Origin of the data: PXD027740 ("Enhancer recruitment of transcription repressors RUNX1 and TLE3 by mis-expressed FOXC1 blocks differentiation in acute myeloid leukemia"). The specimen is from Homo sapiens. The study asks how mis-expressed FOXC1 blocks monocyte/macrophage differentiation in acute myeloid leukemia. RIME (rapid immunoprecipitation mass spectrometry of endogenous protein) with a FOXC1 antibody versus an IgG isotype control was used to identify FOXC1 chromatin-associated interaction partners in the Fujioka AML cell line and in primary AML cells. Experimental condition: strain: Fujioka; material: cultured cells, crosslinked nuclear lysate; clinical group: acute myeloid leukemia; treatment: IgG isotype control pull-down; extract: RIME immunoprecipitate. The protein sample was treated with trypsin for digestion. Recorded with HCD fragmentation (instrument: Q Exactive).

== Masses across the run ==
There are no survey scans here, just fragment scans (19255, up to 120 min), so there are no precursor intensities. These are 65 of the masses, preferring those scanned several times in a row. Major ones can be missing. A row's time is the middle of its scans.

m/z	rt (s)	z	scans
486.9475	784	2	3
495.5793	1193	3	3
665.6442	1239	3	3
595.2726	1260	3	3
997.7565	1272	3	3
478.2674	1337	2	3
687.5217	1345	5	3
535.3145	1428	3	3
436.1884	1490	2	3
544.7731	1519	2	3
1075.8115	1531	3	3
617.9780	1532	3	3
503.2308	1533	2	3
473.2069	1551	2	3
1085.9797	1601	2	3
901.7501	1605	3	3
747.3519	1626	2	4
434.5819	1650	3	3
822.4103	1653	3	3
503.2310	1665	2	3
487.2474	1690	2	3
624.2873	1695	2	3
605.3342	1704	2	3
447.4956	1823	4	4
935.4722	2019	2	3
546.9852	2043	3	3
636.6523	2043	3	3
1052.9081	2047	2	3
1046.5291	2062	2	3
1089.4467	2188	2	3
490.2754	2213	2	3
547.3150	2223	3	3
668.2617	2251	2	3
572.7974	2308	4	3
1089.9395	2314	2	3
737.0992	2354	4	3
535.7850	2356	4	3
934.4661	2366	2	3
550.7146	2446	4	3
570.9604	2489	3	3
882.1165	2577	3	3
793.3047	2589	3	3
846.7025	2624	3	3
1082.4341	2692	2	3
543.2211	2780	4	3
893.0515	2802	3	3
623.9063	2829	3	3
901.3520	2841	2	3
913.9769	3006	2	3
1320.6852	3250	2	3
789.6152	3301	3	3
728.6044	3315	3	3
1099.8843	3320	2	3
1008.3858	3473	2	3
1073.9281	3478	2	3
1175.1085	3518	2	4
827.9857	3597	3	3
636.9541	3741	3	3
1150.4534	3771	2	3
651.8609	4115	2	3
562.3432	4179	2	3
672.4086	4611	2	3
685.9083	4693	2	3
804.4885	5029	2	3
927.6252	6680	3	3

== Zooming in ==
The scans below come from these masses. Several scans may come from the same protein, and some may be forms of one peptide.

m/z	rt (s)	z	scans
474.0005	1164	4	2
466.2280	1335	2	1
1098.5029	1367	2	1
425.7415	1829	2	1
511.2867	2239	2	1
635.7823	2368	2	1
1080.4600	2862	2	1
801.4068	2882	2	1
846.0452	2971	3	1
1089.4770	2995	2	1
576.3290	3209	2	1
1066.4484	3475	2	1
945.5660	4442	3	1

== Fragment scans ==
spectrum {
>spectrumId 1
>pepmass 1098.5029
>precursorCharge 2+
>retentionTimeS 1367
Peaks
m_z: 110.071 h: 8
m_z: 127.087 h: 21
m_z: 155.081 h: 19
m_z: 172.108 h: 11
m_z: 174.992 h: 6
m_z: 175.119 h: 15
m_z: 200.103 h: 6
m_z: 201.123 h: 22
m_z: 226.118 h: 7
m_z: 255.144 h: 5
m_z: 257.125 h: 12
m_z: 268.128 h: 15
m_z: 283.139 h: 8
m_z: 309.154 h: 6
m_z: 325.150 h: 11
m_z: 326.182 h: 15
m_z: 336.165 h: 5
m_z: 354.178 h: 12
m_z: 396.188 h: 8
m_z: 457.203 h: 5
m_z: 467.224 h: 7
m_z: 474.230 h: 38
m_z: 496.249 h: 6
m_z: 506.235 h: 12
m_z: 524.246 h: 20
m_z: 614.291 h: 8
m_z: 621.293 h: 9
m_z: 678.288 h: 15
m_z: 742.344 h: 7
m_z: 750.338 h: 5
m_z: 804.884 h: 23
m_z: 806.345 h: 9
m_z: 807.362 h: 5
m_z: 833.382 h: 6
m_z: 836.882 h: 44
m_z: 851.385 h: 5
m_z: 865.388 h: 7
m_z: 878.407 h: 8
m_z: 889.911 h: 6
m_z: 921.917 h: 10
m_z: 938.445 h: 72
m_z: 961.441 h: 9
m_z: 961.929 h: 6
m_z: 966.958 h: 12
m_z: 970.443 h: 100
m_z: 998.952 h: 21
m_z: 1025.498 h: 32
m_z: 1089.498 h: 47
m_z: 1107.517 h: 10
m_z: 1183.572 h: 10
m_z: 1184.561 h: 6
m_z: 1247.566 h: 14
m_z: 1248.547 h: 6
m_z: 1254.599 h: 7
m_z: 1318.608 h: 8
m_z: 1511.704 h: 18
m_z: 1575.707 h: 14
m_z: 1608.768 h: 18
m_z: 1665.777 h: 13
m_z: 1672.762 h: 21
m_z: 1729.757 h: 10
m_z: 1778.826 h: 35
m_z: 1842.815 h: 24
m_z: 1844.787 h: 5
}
Fragment matches:
- internal GP-CO, 127.087
- internal GP, 155.081
- a3, 172.108
- y1, 175.119
- b3, 200.103
- internal AGP, 226.118
- b4, 257.125
- internal GPP[+15.9949], 268.128
- internal GPP[+15.9949]G, 325.150
- a5, 326.182
- b5-H2O, 336.165
- b5, 354.178
- y4-NH3, 457.203
- b6, 467.224
- y4, 474.230
- a7, 496.249
- b7-H2O, 506.235
- b7, 524.246
- y6-CH4SO, 614.291
- y6, 678.288
- y7-CH4SO, 742.344
- b9, 750.338
- y17-CH4SO++, 804.884
- y7, 806.345
- b10, 807.362
- y17++, 836.882
- y18++, 865.388
- b11, 878.407
- y19++, 921.917
- y20-CH4SO++, 938.445
- y20-H2O++, 961.441
- y20-NH3++, 961.929
- y21-CH4SO++, 966.958
- y20++, 970.443
- y21++, 998.952
- y10-CH4SO, 1025.498
- y10, 1089.498
- y12-CH4SO, 1183.572
- y12, 1247.566
- y13-CH4SO, 1254.599
- y13, 1318.608
- y17-CH4SO, 1608.768
- y18-CH4SO, 1665.777
- y17, 1672.762
- y19-CH4SO, 1778.826
- y19, 1842.815
Peptide: GAAGPP[+15.9949]GP[+15.9949]P[+15.9949]GAAGTP[+15.9949]GLQGM[+15.9949]P[+15.9949]GER
ID confidence: moderate
Other candidates: n/a

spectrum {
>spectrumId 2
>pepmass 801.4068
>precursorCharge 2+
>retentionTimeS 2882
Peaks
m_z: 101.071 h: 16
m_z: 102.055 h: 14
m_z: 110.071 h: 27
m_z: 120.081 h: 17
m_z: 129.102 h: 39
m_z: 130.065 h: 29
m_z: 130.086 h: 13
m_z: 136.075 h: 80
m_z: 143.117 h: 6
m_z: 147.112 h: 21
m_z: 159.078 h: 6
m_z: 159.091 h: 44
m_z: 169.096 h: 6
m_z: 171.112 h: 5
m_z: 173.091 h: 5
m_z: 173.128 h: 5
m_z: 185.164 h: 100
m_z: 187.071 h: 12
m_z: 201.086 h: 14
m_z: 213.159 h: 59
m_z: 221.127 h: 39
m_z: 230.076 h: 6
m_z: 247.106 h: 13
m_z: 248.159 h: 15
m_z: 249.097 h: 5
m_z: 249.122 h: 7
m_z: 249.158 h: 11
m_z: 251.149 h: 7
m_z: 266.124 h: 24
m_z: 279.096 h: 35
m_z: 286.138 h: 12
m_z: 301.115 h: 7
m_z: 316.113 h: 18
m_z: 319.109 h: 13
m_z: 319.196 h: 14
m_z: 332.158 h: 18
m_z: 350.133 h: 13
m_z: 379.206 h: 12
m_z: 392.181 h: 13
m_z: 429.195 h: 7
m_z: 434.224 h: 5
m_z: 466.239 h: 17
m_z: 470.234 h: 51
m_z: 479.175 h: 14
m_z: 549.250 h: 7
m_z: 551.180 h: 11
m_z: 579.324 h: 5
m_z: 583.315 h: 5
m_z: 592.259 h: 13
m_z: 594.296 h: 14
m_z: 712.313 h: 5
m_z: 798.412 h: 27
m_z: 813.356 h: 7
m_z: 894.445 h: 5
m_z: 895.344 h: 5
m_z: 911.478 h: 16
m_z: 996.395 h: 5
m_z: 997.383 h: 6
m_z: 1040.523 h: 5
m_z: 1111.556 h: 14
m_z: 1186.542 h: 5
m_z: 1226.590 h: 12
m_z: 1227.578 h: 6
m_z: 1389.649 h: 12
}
Fragment matches:
- Imm-Q, 101.071
- Imm-E, 102.055
- Imm-H, 110.071
- Imm-Y, 136.075
- a2, 185.164
- b2, 213.159
- internal DAE, 316.113
- internal YDA, 350.133
- internal QIH, 379.206
- internal LYD, 392.181
- internal DAEI, 429.195
- internal SQIH, 466.239
- y4, 470.234
- internal YDAE, 479.175
- y5, 583.315
- y7, 798.412
- y8-NH3, 894.445
- y8, 911.478
- y9, 1040.523
- y10, 1111.556
- y11, 1226.590
- y12, 1389.649
Peptide: VLYDAEISQIHQSV
ID confidence: very strong
Other candidates: n/a

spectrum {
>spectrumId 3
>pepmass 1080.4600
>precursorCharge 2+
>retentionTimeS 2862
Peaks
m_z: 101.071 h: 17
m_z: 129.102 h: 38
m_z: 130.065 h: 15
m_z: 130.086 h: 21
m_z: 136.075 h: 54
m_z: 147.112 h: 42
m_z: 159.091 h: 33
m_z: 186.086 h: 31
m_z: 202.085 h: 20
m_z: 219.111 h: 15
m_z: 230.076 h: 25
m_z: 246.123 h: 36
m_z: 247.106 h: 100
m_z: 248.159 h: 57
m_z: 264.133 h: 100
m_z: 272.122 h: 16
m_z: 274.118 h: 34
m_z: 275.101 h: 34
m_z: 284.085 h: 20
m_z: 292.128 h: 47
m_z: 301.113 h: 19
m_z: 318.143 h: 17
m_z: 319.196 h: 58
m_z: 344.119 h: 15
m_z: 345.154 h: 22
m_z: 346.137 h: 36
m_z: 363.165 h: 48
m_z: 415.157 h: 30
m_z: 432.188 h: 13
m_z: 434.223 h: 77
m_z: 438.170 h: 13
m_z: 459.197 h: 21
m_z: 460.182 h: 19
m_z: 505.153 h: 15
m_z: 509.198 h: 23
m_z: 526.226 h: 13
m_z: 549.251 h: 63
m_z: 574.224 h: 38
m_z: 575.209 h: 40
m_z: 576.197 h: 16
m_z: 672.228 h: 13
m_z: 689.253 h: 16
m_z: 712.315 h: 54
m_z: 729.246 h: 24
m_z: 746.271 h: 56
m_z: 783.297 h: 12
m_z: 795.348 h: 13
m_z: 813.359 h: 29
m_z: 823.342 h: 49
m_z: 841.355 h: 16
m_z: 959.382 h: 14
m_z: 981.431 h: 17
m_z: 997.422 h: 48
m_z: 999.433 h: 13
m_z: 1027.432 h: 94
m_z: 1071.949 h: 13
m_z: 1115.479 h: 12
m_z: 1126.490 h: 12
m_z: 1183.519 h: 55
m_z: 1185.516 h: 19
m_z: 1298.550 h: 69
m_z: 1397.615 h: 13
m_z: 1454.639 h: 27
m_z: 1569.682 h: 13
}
Fragment matches:
- a1, 101.071
- y1-H2O, 129.102
- y1-NH3, 130.086
- Imm-Y, 136.075
- y1, 147.112
- Imm-W, 159.091
- internal AN, 186.086
- internal ND, 230.076
- y2, 248.159
- a2, 264.133
- internal GVD, 272.122
- b2-H2O, 274.118
- b2-NH3, 275.101
- b2, 292.128
- internal AND, 301.113
- y3, 319.196
- internal NDN, 344.119
- b3-H2O, 345.154
- b3-NH3, 346.137
- b3, 363.165
- internal ANDN, 415.157
- y4, 434.223
- b4-H2O, 459.197
- b4-NH3, 460.182
- y5, 549.251
- b5-H2O, 574.224
- b5-NH3, 575.209
- b6-NH3, 689.253
- y6, 712.315
- b7-NH3, 746.271
- y7-H2O, 823.342
- y7, 841.355
- b9-H2O, 959.382
- y8, 1027.432
- precursor-NH3++, 1071.949
- b11-H2O, 1115.479
- y9, 1126.490
- y10, 1183.519
- y11, 1298.550
- y12, 1397.615
- y13, 1454.639
Peptide: QYANDNGVDGVWT[+27.9949]YDDATK
ID confidence: strong
Other candidates: n/a

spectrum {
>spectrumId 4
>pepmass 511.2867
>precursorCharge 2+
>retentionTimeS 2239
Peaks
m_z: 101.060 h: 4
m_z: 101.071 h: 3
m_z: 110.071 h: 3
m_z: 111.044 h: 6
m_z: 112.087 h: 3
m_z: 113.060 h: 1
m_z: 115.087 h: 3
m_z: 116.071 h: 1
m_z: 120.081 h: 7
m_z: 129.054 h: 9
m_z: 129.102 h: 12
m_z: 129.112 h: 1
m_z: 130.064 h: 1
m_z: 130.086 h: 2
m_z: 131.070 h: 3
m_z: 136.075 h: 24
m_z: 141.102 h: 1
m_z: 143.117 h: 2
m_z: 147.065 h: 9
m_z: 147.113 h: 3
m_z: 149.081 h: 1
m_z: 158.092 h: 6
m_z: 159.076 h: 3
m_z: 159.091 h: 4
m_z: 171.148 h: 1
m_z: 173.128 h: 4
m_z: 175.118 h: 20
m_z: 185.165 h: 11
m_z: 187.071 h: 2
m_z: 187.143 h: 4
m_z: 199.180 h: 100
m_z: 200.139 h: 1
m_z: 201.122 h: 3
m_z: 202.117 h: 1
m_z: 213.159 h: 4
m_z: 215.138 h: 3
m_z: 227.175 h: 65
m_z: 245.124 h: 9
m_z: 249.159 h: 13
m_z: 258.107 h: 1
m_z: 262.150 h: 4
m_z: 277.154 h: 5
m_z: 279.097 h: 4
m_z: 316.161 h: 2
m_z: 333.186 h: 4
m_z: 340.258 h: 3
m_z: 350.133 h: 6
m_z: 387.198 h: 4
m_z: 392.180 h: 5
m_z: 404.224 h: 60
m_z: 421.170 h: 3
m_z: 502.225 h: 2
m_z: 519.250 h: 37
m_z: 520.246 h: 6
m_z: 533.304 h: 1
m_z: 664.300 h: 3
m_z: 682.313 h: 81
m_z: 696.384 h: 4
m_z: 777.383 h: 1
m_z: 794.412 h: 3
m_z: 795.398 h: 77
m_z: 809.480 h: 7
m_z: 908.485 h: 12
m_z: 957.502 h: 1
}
Fragment matches:
- Imm-R-NH3, 112.087
- Imm-F, 120.081
- Imm-R, 129.112
- y1-NH3, 158.092
- internal AS, 159.076
- internal IS-CO, 173.128
- y1, 175.118
- a2, 199.180
- internal IS, 201.122
- b2, 227.175
- b3, 340.258
- internal FASD, 421.170
- y6-H2O, 664.300
- y6, 682.313
- y7-H2O, 777.383
- y7, 795.398
- y8, 908.485
Peptide: LLISFASDR
ID confidence: strong
Other candidates: n/a

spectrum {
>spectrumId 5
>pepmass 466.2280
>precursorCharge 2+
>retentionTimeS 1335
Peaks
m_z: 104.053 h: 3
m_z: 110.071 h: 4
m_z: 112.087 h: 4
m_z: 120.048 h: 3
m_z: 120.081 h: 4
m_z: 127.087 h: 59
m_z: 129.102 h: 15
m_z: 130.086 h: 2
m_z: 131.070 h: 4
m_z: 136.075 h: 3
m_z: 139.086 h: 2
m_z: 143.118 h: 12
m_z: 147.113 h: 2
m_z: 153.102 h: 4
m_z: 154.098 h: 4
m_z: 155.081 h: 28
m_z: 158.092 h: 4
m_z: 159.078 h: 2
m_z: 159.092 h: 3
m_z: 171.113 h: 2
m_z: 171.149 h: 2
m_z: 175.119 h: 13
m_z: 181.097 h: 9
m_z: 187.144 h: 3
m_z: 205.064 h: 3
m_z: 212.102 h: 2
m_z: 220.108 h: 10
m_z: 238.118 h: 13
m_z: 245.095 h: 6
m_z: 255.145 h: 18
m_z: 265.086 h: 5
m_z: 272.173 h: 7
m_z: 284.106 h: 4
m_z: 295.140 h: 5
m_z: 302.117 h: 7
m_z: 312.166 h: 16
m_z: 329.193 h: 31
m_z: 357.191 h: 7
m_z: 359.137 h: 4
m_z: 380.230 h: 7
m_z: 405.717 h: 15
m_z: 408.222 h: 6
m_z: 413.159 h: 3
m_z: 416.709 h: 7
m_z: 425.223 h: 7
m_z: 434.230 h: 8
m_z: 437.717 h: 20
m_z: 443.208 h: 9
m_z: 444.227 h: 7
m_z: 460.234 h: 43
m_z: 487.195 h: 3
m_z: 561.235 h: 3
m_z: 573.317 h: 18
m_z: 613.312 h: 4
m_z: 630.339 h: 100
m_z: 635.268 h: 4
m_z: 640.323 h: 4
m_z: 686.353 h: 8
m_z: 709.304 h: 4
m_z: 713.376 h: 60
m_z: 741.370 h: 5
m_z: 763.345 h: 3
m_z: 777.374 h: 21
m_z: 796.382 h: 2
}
Fragment matches:
- Imm-M, 104.053
- Imm-R-NH3, 112.087
- a2, 127.087
- internal GL-CO, 143.118
- b2, 155.081
- y1-NH3, 158.092
- internal GL, 171.113
- y1, 175.119
- internal M[+15.9949]G, 205.064
- b3-CH4SO, 238.118
- internal PM[+15.9949], 245.095
- y2-NH3, 255.145
- y2, 272.173
- b3-H2O, 284.106
- b4-CH4SO, 295.140
- b3, 302.117
- y3-NH3, 312.166
- y3, 329.193
- b4, 359.137
- y8-CH4SO++, 405.717
- b5-CH4SO, 408.222
- precursor-CH4SO++, 434.230
- y8++, 437.717
- y4-NH3, 443.208
- y4, 460.234
- y5, 573.317
- y6-NH3, 613.312
- y6, 630.339
- y7-CH4SO, 713.376
- y7, 777.374
Peptide: GPM[+15.9949]GLMGPR
ID confidence: very strong
Other candidates: n/a

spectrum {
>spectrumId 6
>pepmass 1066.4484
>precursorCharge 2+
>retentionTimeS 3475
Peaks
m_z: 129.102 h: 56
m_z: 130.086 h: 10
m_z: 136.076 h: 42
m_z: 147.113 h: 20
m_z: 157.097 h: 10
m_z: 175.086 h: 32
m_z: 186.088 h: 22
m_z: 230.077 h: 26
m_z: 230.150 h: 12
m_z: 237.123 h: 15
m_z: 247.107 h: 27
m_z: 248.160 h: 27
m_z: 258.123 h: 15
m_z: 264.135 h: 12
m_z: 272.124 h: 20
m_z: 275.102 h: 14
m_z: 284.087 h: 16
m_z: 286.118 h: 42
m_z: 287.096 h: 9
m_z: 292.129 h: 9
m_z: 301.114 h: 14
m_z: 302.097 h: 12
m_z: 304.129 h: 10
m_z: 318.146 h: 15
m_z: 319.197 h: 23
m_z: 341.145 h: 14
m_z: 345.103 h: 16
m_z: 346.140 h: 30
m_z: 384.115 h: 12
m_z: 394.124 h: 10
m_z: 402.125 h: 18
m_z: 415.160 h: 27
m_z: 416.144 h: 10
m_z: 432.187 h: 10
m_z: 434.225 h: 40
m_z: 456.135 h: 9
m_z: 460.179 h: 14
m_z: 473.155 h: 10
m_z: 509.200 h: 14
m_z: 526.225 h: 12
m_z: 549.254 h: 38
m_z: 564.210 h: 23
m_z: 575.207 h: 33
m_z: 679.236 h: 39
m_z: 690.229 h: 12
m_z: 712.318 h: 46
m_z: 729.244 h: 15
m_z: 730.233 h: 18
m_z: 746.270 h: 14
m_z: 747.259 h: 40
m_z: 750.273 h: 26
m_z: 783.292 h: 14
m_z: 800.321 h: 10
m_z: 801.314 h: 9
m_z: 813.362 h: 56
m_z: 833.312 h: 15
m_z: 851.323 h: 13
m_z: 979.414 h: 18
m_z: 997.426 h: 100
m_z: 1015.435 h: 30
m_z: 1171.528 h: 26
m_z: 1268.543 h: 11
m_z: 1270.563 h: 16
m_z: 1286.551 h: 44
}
Fragment matches: no ion series assigned
Peptide: unidentified

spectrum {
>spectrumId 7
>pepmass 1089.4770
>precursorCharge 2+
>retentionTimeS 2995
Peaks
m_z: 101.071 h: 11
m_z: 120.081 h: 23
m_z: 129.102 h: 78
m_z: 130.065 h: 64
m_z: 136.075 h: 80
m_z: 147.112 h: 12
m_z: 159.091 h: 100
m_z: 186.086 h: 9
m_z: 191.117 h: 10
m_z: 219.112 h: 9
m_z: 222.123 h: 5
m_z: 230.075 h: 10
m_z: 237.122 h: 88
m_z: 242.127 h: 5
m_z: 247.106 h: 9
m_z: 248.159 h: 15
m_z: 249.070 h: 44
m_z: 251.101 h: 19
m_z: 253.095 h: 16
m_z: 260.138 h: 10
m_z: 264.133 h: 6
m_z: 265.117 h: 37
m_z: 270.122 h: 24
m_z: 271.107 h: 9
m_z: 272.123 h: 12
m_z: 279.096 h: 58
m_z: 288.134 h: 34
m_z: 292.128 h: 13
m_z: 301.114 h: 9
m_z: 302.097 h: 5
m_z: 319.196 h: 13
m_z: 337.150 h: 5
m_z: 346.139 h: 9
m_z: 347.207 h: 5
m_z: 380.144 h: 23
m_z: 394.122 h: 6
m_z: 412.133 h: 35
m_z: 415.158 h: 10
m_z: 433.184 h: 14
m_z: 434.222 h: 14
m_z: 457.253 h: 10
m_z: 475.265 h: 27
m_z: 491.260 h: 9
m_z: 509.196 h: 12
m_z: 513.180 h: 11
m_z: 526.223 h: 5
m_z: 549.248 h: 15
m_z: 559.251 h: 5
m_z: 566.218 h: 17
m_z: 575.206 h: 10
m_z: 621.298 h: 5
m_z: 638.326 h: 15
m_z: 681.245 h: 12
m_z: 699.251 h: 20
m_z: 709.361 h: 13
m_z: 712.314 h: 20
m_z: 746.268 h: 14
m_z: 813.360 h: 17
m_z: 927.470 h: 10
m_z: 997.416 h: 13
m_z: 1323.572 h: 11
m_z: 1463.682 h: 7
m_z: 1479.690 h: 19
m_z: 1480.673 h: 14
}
Fragment matches:
- Imm-Q, 101.071
- Imm-F, 120.081
- Imm-Y, 136.075
- Imm-W, 159.091
- a2, 191.117
- b2, 219.112
- y2, 249.070
- internal GVD, 272.123
- internal AND, 301.114
- b3, 347.207
- internal TYD, 380.144
- y3-H2O, 394.122
- y3, 412.133
- internal ANDN, 415.158
- b4-H2O, 457.253
- b4, 475.265
- internal KQYA, 491.260
- y4, 513.180
- internal WTYD, 566.218
- b5-NH3, 621.298
- b5, 638.326
- y5-H2O, 681.245
- y5, 699.251
- b6, 709.361
- b12, 1323.572
- b14, 1479.690
Peptide: AFKQYANDNGVDGVWTYDD
ID confidence: very strong
Other candidates: n/a

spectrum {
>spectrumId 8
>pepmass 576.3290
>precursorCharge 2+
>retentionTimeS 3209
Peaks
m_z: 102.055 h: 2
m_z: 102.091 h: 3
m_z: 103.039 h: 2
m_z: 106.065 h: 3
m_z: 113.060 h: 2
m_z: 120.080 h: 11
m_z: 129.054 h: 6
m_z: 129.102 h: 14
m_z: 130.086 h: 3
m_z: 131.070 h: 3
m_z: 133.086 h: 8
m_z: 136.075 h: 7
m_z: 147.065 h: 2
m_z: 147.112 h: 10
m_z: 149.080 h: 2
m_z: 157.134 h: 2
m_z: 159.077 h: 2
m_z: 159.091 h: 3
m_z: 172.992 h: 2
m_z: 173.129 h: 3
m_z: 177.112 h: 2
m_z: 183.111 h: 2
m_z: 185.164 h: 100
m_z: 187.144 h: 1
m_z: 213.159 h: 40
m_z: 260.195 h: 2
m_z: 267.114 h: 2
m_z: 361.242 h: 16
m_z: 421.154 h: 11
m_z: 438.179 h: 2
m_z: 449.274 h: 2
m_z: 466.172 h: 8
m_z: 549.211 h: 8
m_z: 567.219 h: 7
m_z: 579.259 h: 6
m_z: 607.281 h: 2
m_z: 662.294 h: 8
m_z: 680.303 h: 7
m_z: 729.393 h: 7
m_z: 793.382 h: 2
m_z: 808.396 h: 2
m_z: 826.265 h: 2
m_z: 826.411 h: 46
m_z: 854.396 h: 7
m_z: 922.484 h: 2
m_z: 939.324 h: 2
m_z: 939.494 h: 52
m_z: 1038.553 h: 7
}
Fragment matches:
- Imm-E, 102.055
- y1-H2O, 129.102
- y1-NH3, 130.086
- Imm-Y, 136.075
- y1, 147.112
- a2, 185.164
- b2, 213.159
- y5-H2O, 680.303
- y6-H2O, 808.396
- y6, 826.411
- y7, 939.494
- y8, 1038.553
Peptide: LVIKQEYMK
ID confidence: strong
Other candidates: n/a

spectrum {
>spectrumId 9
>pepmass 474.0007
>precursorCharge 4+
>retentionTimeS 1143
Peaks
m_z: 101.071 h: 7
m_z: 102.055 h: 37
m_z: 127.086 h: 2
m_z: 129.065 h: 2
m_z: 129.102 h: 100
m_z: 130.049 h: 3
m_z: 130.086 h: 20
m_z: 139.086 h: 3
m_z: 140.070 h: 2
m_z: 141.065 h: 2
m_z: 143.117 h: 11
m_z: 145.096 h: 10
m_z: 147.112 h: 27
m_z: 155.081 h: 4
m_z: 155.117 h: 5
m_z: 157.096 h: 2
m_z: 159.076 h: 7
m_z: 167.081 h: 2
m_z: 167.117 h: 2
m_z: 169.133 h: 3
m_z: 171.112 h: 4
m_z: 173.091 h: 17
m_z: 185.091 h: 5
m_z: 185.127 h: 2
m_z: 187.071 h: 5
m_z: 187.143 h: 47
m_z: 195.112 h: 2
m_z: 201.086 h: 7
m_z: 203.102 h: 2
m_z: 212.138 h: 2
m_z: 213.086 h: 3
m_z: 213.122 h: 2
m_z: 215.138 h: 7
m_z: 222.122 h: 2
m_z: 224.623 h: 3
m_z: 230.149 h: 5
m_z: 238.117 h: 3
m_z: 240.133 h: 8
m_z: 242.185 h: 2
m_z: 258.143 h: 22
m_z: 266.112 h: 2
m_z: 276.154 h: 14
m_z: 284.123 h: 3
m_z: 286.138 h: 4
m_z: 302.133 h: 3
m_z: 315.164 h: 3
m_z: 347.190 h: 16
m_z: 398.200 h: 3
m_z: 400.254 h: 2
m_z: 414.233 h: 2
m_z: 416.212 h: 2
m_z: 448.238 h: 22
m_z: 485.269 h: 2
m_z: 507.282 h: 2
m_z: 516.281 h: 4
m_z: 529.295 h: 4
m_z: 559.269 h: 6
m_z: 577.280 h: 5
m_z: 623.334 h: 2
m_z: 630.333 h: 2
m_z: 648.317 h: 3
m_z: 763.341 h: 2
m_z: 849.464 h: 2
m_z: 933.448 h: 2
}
Fragment matches:
- Imm-E, 102.055
- y1-H2O, 129.102
- y1-NH3, 130.086
- internal AV-CO, 143.117
- internal TA-CO, 145.096
- y1, 147.112
- internal TA-H2O, 155.081
- internal GE-CO, 159.076
- internal AV, 171.112
- internal TA, 173.091
- internal TT-H2O, 185.091
- internal GE, 187.071
- a2, 187.143
- internal AE, 201.086
- internal TT, 203.102
- internal TK-H2O, 212.138
- b2, 215.138
- y4++, 224.623
- internal TK, 230.149
- internal LK, 242.185
- y2-H2O, 258.143
- y2, 276.154
- internal AET-H2O, 284.123
- internal AVD, 286.138
- internal AET, 302.133
- internal KGE, 315.164
- y3, 347.190
- b4, 400.254
- internal KAVD, 414.233
- internal KGET, 416.212
- y4, 448.238
- b10-H2O++, 507.282
- b5, 529.295
- y5-H2O, 559.269
- y5, 577.280
- b12++, 623.334
- y6, 648.317
- y7, 763.341
- y9, 933.448
Peptide: TLKGETTTKAVDAETAEK
ID confidence: very strong
Other candidates: n/a

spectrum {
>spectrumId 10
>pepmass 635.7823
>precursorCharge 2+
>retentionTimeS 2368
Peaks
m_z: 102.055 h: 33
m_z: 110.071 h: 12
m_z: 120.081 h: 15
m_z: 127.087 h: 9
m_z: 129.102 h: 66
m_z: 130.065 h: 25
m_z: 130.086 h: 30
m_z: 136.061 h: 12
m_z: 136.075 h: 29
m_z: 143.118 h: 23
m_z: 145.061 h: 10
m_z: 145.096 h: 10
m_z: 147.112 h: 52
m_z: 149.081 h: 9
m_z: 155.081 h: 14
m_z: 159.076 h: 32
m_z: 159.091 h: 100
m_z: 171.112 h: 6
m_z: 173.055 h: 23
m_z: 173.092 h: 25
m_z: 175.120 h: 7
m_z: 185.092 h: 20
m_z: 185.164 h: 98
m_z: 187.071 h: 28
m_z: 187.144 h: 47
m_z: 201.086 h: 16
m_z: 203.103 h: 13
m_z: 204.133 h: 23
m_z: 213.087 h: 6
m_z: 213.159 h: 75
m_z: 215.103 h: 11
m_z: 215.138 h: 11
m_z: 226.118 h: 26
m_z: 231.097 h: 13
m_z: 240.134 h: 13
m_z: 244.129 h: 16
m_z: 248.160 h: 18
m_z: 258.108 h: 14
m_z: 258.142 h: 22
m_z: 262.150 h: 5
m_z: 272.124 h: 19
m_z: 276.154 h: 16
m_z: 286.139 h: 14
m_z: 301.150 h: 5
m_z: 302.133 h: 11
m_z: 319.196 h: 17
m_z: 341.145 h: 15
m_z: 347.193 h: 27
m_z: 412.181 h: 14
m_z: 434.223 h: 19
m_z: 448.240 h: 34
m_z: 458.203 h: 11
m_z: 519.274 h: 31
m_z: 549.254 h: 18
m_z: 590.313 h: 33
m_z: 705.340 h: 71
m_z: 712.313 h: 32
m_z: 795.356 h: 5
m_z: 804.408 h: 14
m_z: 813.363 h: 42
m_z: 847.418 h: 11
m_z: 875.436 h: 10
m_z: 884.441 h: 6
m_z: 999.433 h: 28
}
Compared with scan 3, this peptide measures about 889.36 Da lighter. The peaks in common include that scan's y1, y2, y3, y4, y5 and y6.
Fragment matches:
- y1-H2O, 129.102
- y1-NH3, 130.086
- Imm-Y, 136.075
- a2, 145.061
- y1, 147.112
- Imm-W, 159.091
- b2, 173.055
- a3, 244.129
- y2, 248.160
- b3, 272.124
- y3, 319.196
- y4, 434.223
- b4, 458.203
- y5, 549.254
- y6, 712.313
- y7-H2O, 795.356
- y7, 813.363
- y8, 999.433
Peptide: DGVWTYDDATK
ID confidence: very strong
Other candidates: n/a

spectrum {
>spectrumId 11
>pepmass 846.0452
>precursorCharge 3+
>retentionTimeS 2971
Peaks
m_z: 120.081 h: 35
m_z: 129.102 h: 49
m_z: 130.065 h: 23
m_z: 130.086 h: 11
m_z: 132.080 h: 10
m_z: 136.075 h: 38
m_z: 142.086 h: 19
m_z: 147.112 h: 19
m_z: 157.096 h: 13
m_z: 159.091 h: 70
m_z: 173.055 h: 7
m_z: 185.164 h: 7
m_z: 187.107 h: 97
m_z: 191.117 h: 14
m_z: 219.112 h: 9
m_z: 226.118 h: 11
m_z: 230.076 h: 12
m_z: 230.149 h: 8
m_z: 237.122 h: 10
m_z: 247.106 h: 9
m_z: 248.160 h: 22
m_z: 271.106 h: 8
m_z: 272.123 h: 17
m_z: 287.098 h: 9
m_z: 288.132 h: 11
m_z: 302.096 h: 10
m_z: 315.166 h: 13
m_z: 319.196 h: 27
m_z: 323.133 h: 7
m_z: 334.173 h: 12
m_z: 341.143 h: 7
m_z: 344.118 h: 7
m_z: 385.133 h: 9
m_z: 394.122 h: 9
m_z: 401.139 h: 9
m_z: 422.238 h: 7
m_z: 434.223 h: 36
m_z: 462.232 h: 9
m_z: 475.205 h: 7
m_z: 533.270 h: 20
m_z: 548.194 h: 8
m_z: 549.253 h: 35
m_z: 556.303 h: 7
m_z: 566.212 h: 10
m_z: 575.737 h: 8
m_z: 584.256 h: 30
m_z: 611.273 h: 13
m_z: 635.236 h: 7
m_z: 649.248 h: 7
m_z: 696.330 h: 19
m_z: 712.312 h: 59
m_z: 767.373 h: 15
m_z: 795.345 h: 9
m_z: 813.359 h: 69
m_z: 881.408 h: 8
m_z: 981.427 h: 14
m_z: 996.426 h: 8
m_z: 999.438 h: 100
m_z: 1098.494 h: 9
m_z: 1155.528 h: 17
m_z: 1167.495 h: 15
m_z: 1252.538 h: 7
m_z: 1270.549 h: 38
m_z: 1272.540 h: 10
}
Against scan 10, the neutral mass is about 1265.56 Da heavier. Shared peaks include scan 10's y1, y2, y3, y4, y5, y6, y7 and y8.
Fragment matches:
- Imm-F, 120.081
- y1-H2O, 129.102
- y1-NH3, 130.086
- Imm-Y, 136.075
- y1, 147.112
- internal GV, 157.096
- Imm-W, 159.091
- internal DG, 173.055
- a2, 191.117
- b2, 219.112
- internal ND, 230.076
- y2-H2O, 230.149
- y2, 248.160
- internal GVD, 272.123
- internal DNG, 287.098
- internal WT, 288.132
- internal DDA, 302.096
- internal K[+58.0055]Q, 315.166
- y3, 319.196
- internal FK[+58.0055], 334.173
- internal NDN, 344.118
- internal YDD, 394.122
- internal NDNG, 401.139
- y4, 434.223
- internal FK[+58.0055]Q, 462.232
- b4, 533.270
- y5, 549.253
- b10-NH3++, 575.737
- b10++, 584.256
- b5, 696.330
- y6, 712.312
- b6, 767.373
- y7-H2O, 795.345
- y7, 813.359
- b7, 881.408
- y8-H2O, 981.427
- b8, 996.426
- y8, 999.438
- y9, 1098.494
- y10, 1155.528
- b10, 1167.495
- y11-H2O, 1252.538
- y11, 1270.549
Peptide: AFK[+58.0055]QYANDNGVDGVWTYDDATK
ID confidence: moderate
Other candidates: n/a

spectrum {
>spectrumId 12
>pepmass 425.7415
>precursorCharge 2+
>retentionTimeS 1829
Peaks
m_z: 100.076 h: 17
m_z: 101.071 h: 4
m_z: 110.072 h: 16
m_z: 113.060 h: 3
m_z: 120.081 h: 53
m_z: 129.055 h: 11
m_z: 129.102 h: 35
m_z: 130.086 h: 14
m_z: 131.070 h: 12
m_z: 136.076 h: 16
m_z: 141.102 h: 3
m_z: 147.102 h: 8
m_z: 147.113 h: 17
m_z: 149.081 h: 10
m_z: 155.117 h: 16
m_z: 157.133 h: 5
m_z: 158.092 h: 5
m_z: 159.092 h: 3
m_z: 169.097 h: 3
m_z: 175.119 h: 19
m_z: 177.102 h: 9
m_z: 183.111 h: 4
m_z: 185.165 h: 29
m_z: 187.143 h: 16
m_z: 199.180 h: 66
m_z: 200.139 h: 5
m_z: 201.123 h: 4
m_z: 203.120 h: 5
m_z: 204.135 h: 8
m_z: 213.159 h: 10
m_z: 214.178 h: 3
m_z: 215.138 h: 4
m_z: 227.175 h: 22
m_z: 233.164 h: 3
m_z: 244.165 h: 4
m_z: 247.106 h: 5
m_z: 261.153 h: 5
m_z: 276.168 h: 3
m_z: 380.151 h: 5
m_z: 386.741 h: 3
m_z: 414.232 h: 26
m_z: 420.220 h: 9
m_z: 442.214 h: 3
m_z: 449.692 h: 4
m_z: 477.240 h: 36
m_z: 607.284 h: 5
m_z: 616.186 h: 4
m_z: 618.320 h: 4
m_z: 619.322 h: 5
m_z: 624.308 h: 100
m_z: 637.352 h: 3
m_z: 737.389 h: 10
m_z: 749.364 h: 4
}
Fragment matches:
- Imm-F, 120.081
- y1-NH3, 158.092
- y1, 175.119
- a2, 199.180
- b2, 227.175
- y2, 276.168
- y4, 420.220
- y5, 477.240
- y6-NH3, 607.284
- y6, 624.308
- y7, 737.389
Peptide: IIFGSGTR
ID confidence: very strong
Other candidates: n/a

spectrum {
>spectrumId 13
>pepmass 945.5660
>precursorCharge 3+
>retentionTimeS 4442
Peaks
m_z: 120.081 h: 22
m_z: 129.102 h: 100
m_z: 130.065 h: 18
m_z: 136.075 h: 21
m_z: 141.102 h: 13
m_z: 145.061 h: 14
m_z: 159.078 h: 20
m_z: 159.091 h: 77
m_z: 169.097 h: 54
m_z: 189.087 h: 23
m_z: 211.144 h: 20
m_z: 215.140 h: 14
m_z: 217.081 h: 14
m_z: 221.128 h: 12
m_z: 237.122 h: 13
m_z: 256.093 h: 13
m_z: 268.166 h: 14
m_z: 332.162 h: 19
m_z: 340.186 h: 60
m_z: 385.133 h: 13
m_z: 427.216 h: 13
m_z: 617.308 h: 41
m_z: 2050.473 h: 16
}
Fragment matches: no ion series assigned
Peptide: no reliable match

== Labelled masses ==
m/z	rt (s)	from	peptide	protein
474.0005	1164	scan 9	TLKGETTTKAVDAETAEK	spg of Streptococcus sp., a contaminant
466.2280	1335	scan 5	GPM[+15.9949]GLMGPR	COL1A2
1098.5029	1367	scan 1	GAAGPP[+15.9949]GP[+15.9949]P[+15.9949]GAAGTP[+15.9949]GLQGM[+15.9949]P[+15.9949]GER (uncertain)	COL3A1, if the peptide is right
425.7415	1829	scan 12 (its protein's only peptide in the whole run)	IIFGSGTR	TRAJ3 (rests on one peptide)
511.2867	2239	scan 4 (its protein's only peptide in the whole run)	LLISFASDR	ABCC2 (rests on one peptide)
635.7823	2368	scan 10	DGVWTYDDATK	spg of Streptococcus sp., a contaminant
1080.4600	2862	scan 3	QYANDNGVDGVWT[+27.9949]YDDATK	spg of Streptococcus sp., a contaminant
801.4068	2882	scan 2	VLYDAEISQIHQSV	KRT2 (or a close relative), a contaminant
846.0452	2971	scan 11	AFK[+58.0055]QYANDNGVDGVWTYDDATK (uncertain)	spg of Streptococcus sp., a contaminant, if the peptide is right
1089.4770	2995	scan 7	AFKQYANDNGVDGVWTYDD	spg of Streptococcus sp., a contaminant
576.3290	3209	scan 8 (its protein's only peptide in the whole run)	LVIKQEYMK	TOGARAM1 (rests on one peptide)
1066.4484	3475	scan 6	unassigned	-
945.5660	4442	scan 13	unassigned	-

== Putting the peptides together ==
- Scans 3, 7, 9 and 10: 4 peptides of Immunoglobulin G-binding protein G (spg, P06654, Streptococcus sp.), a common contaminant. These scans cover residues 307-346 of its 448 residues. Scan 11 may belong here too.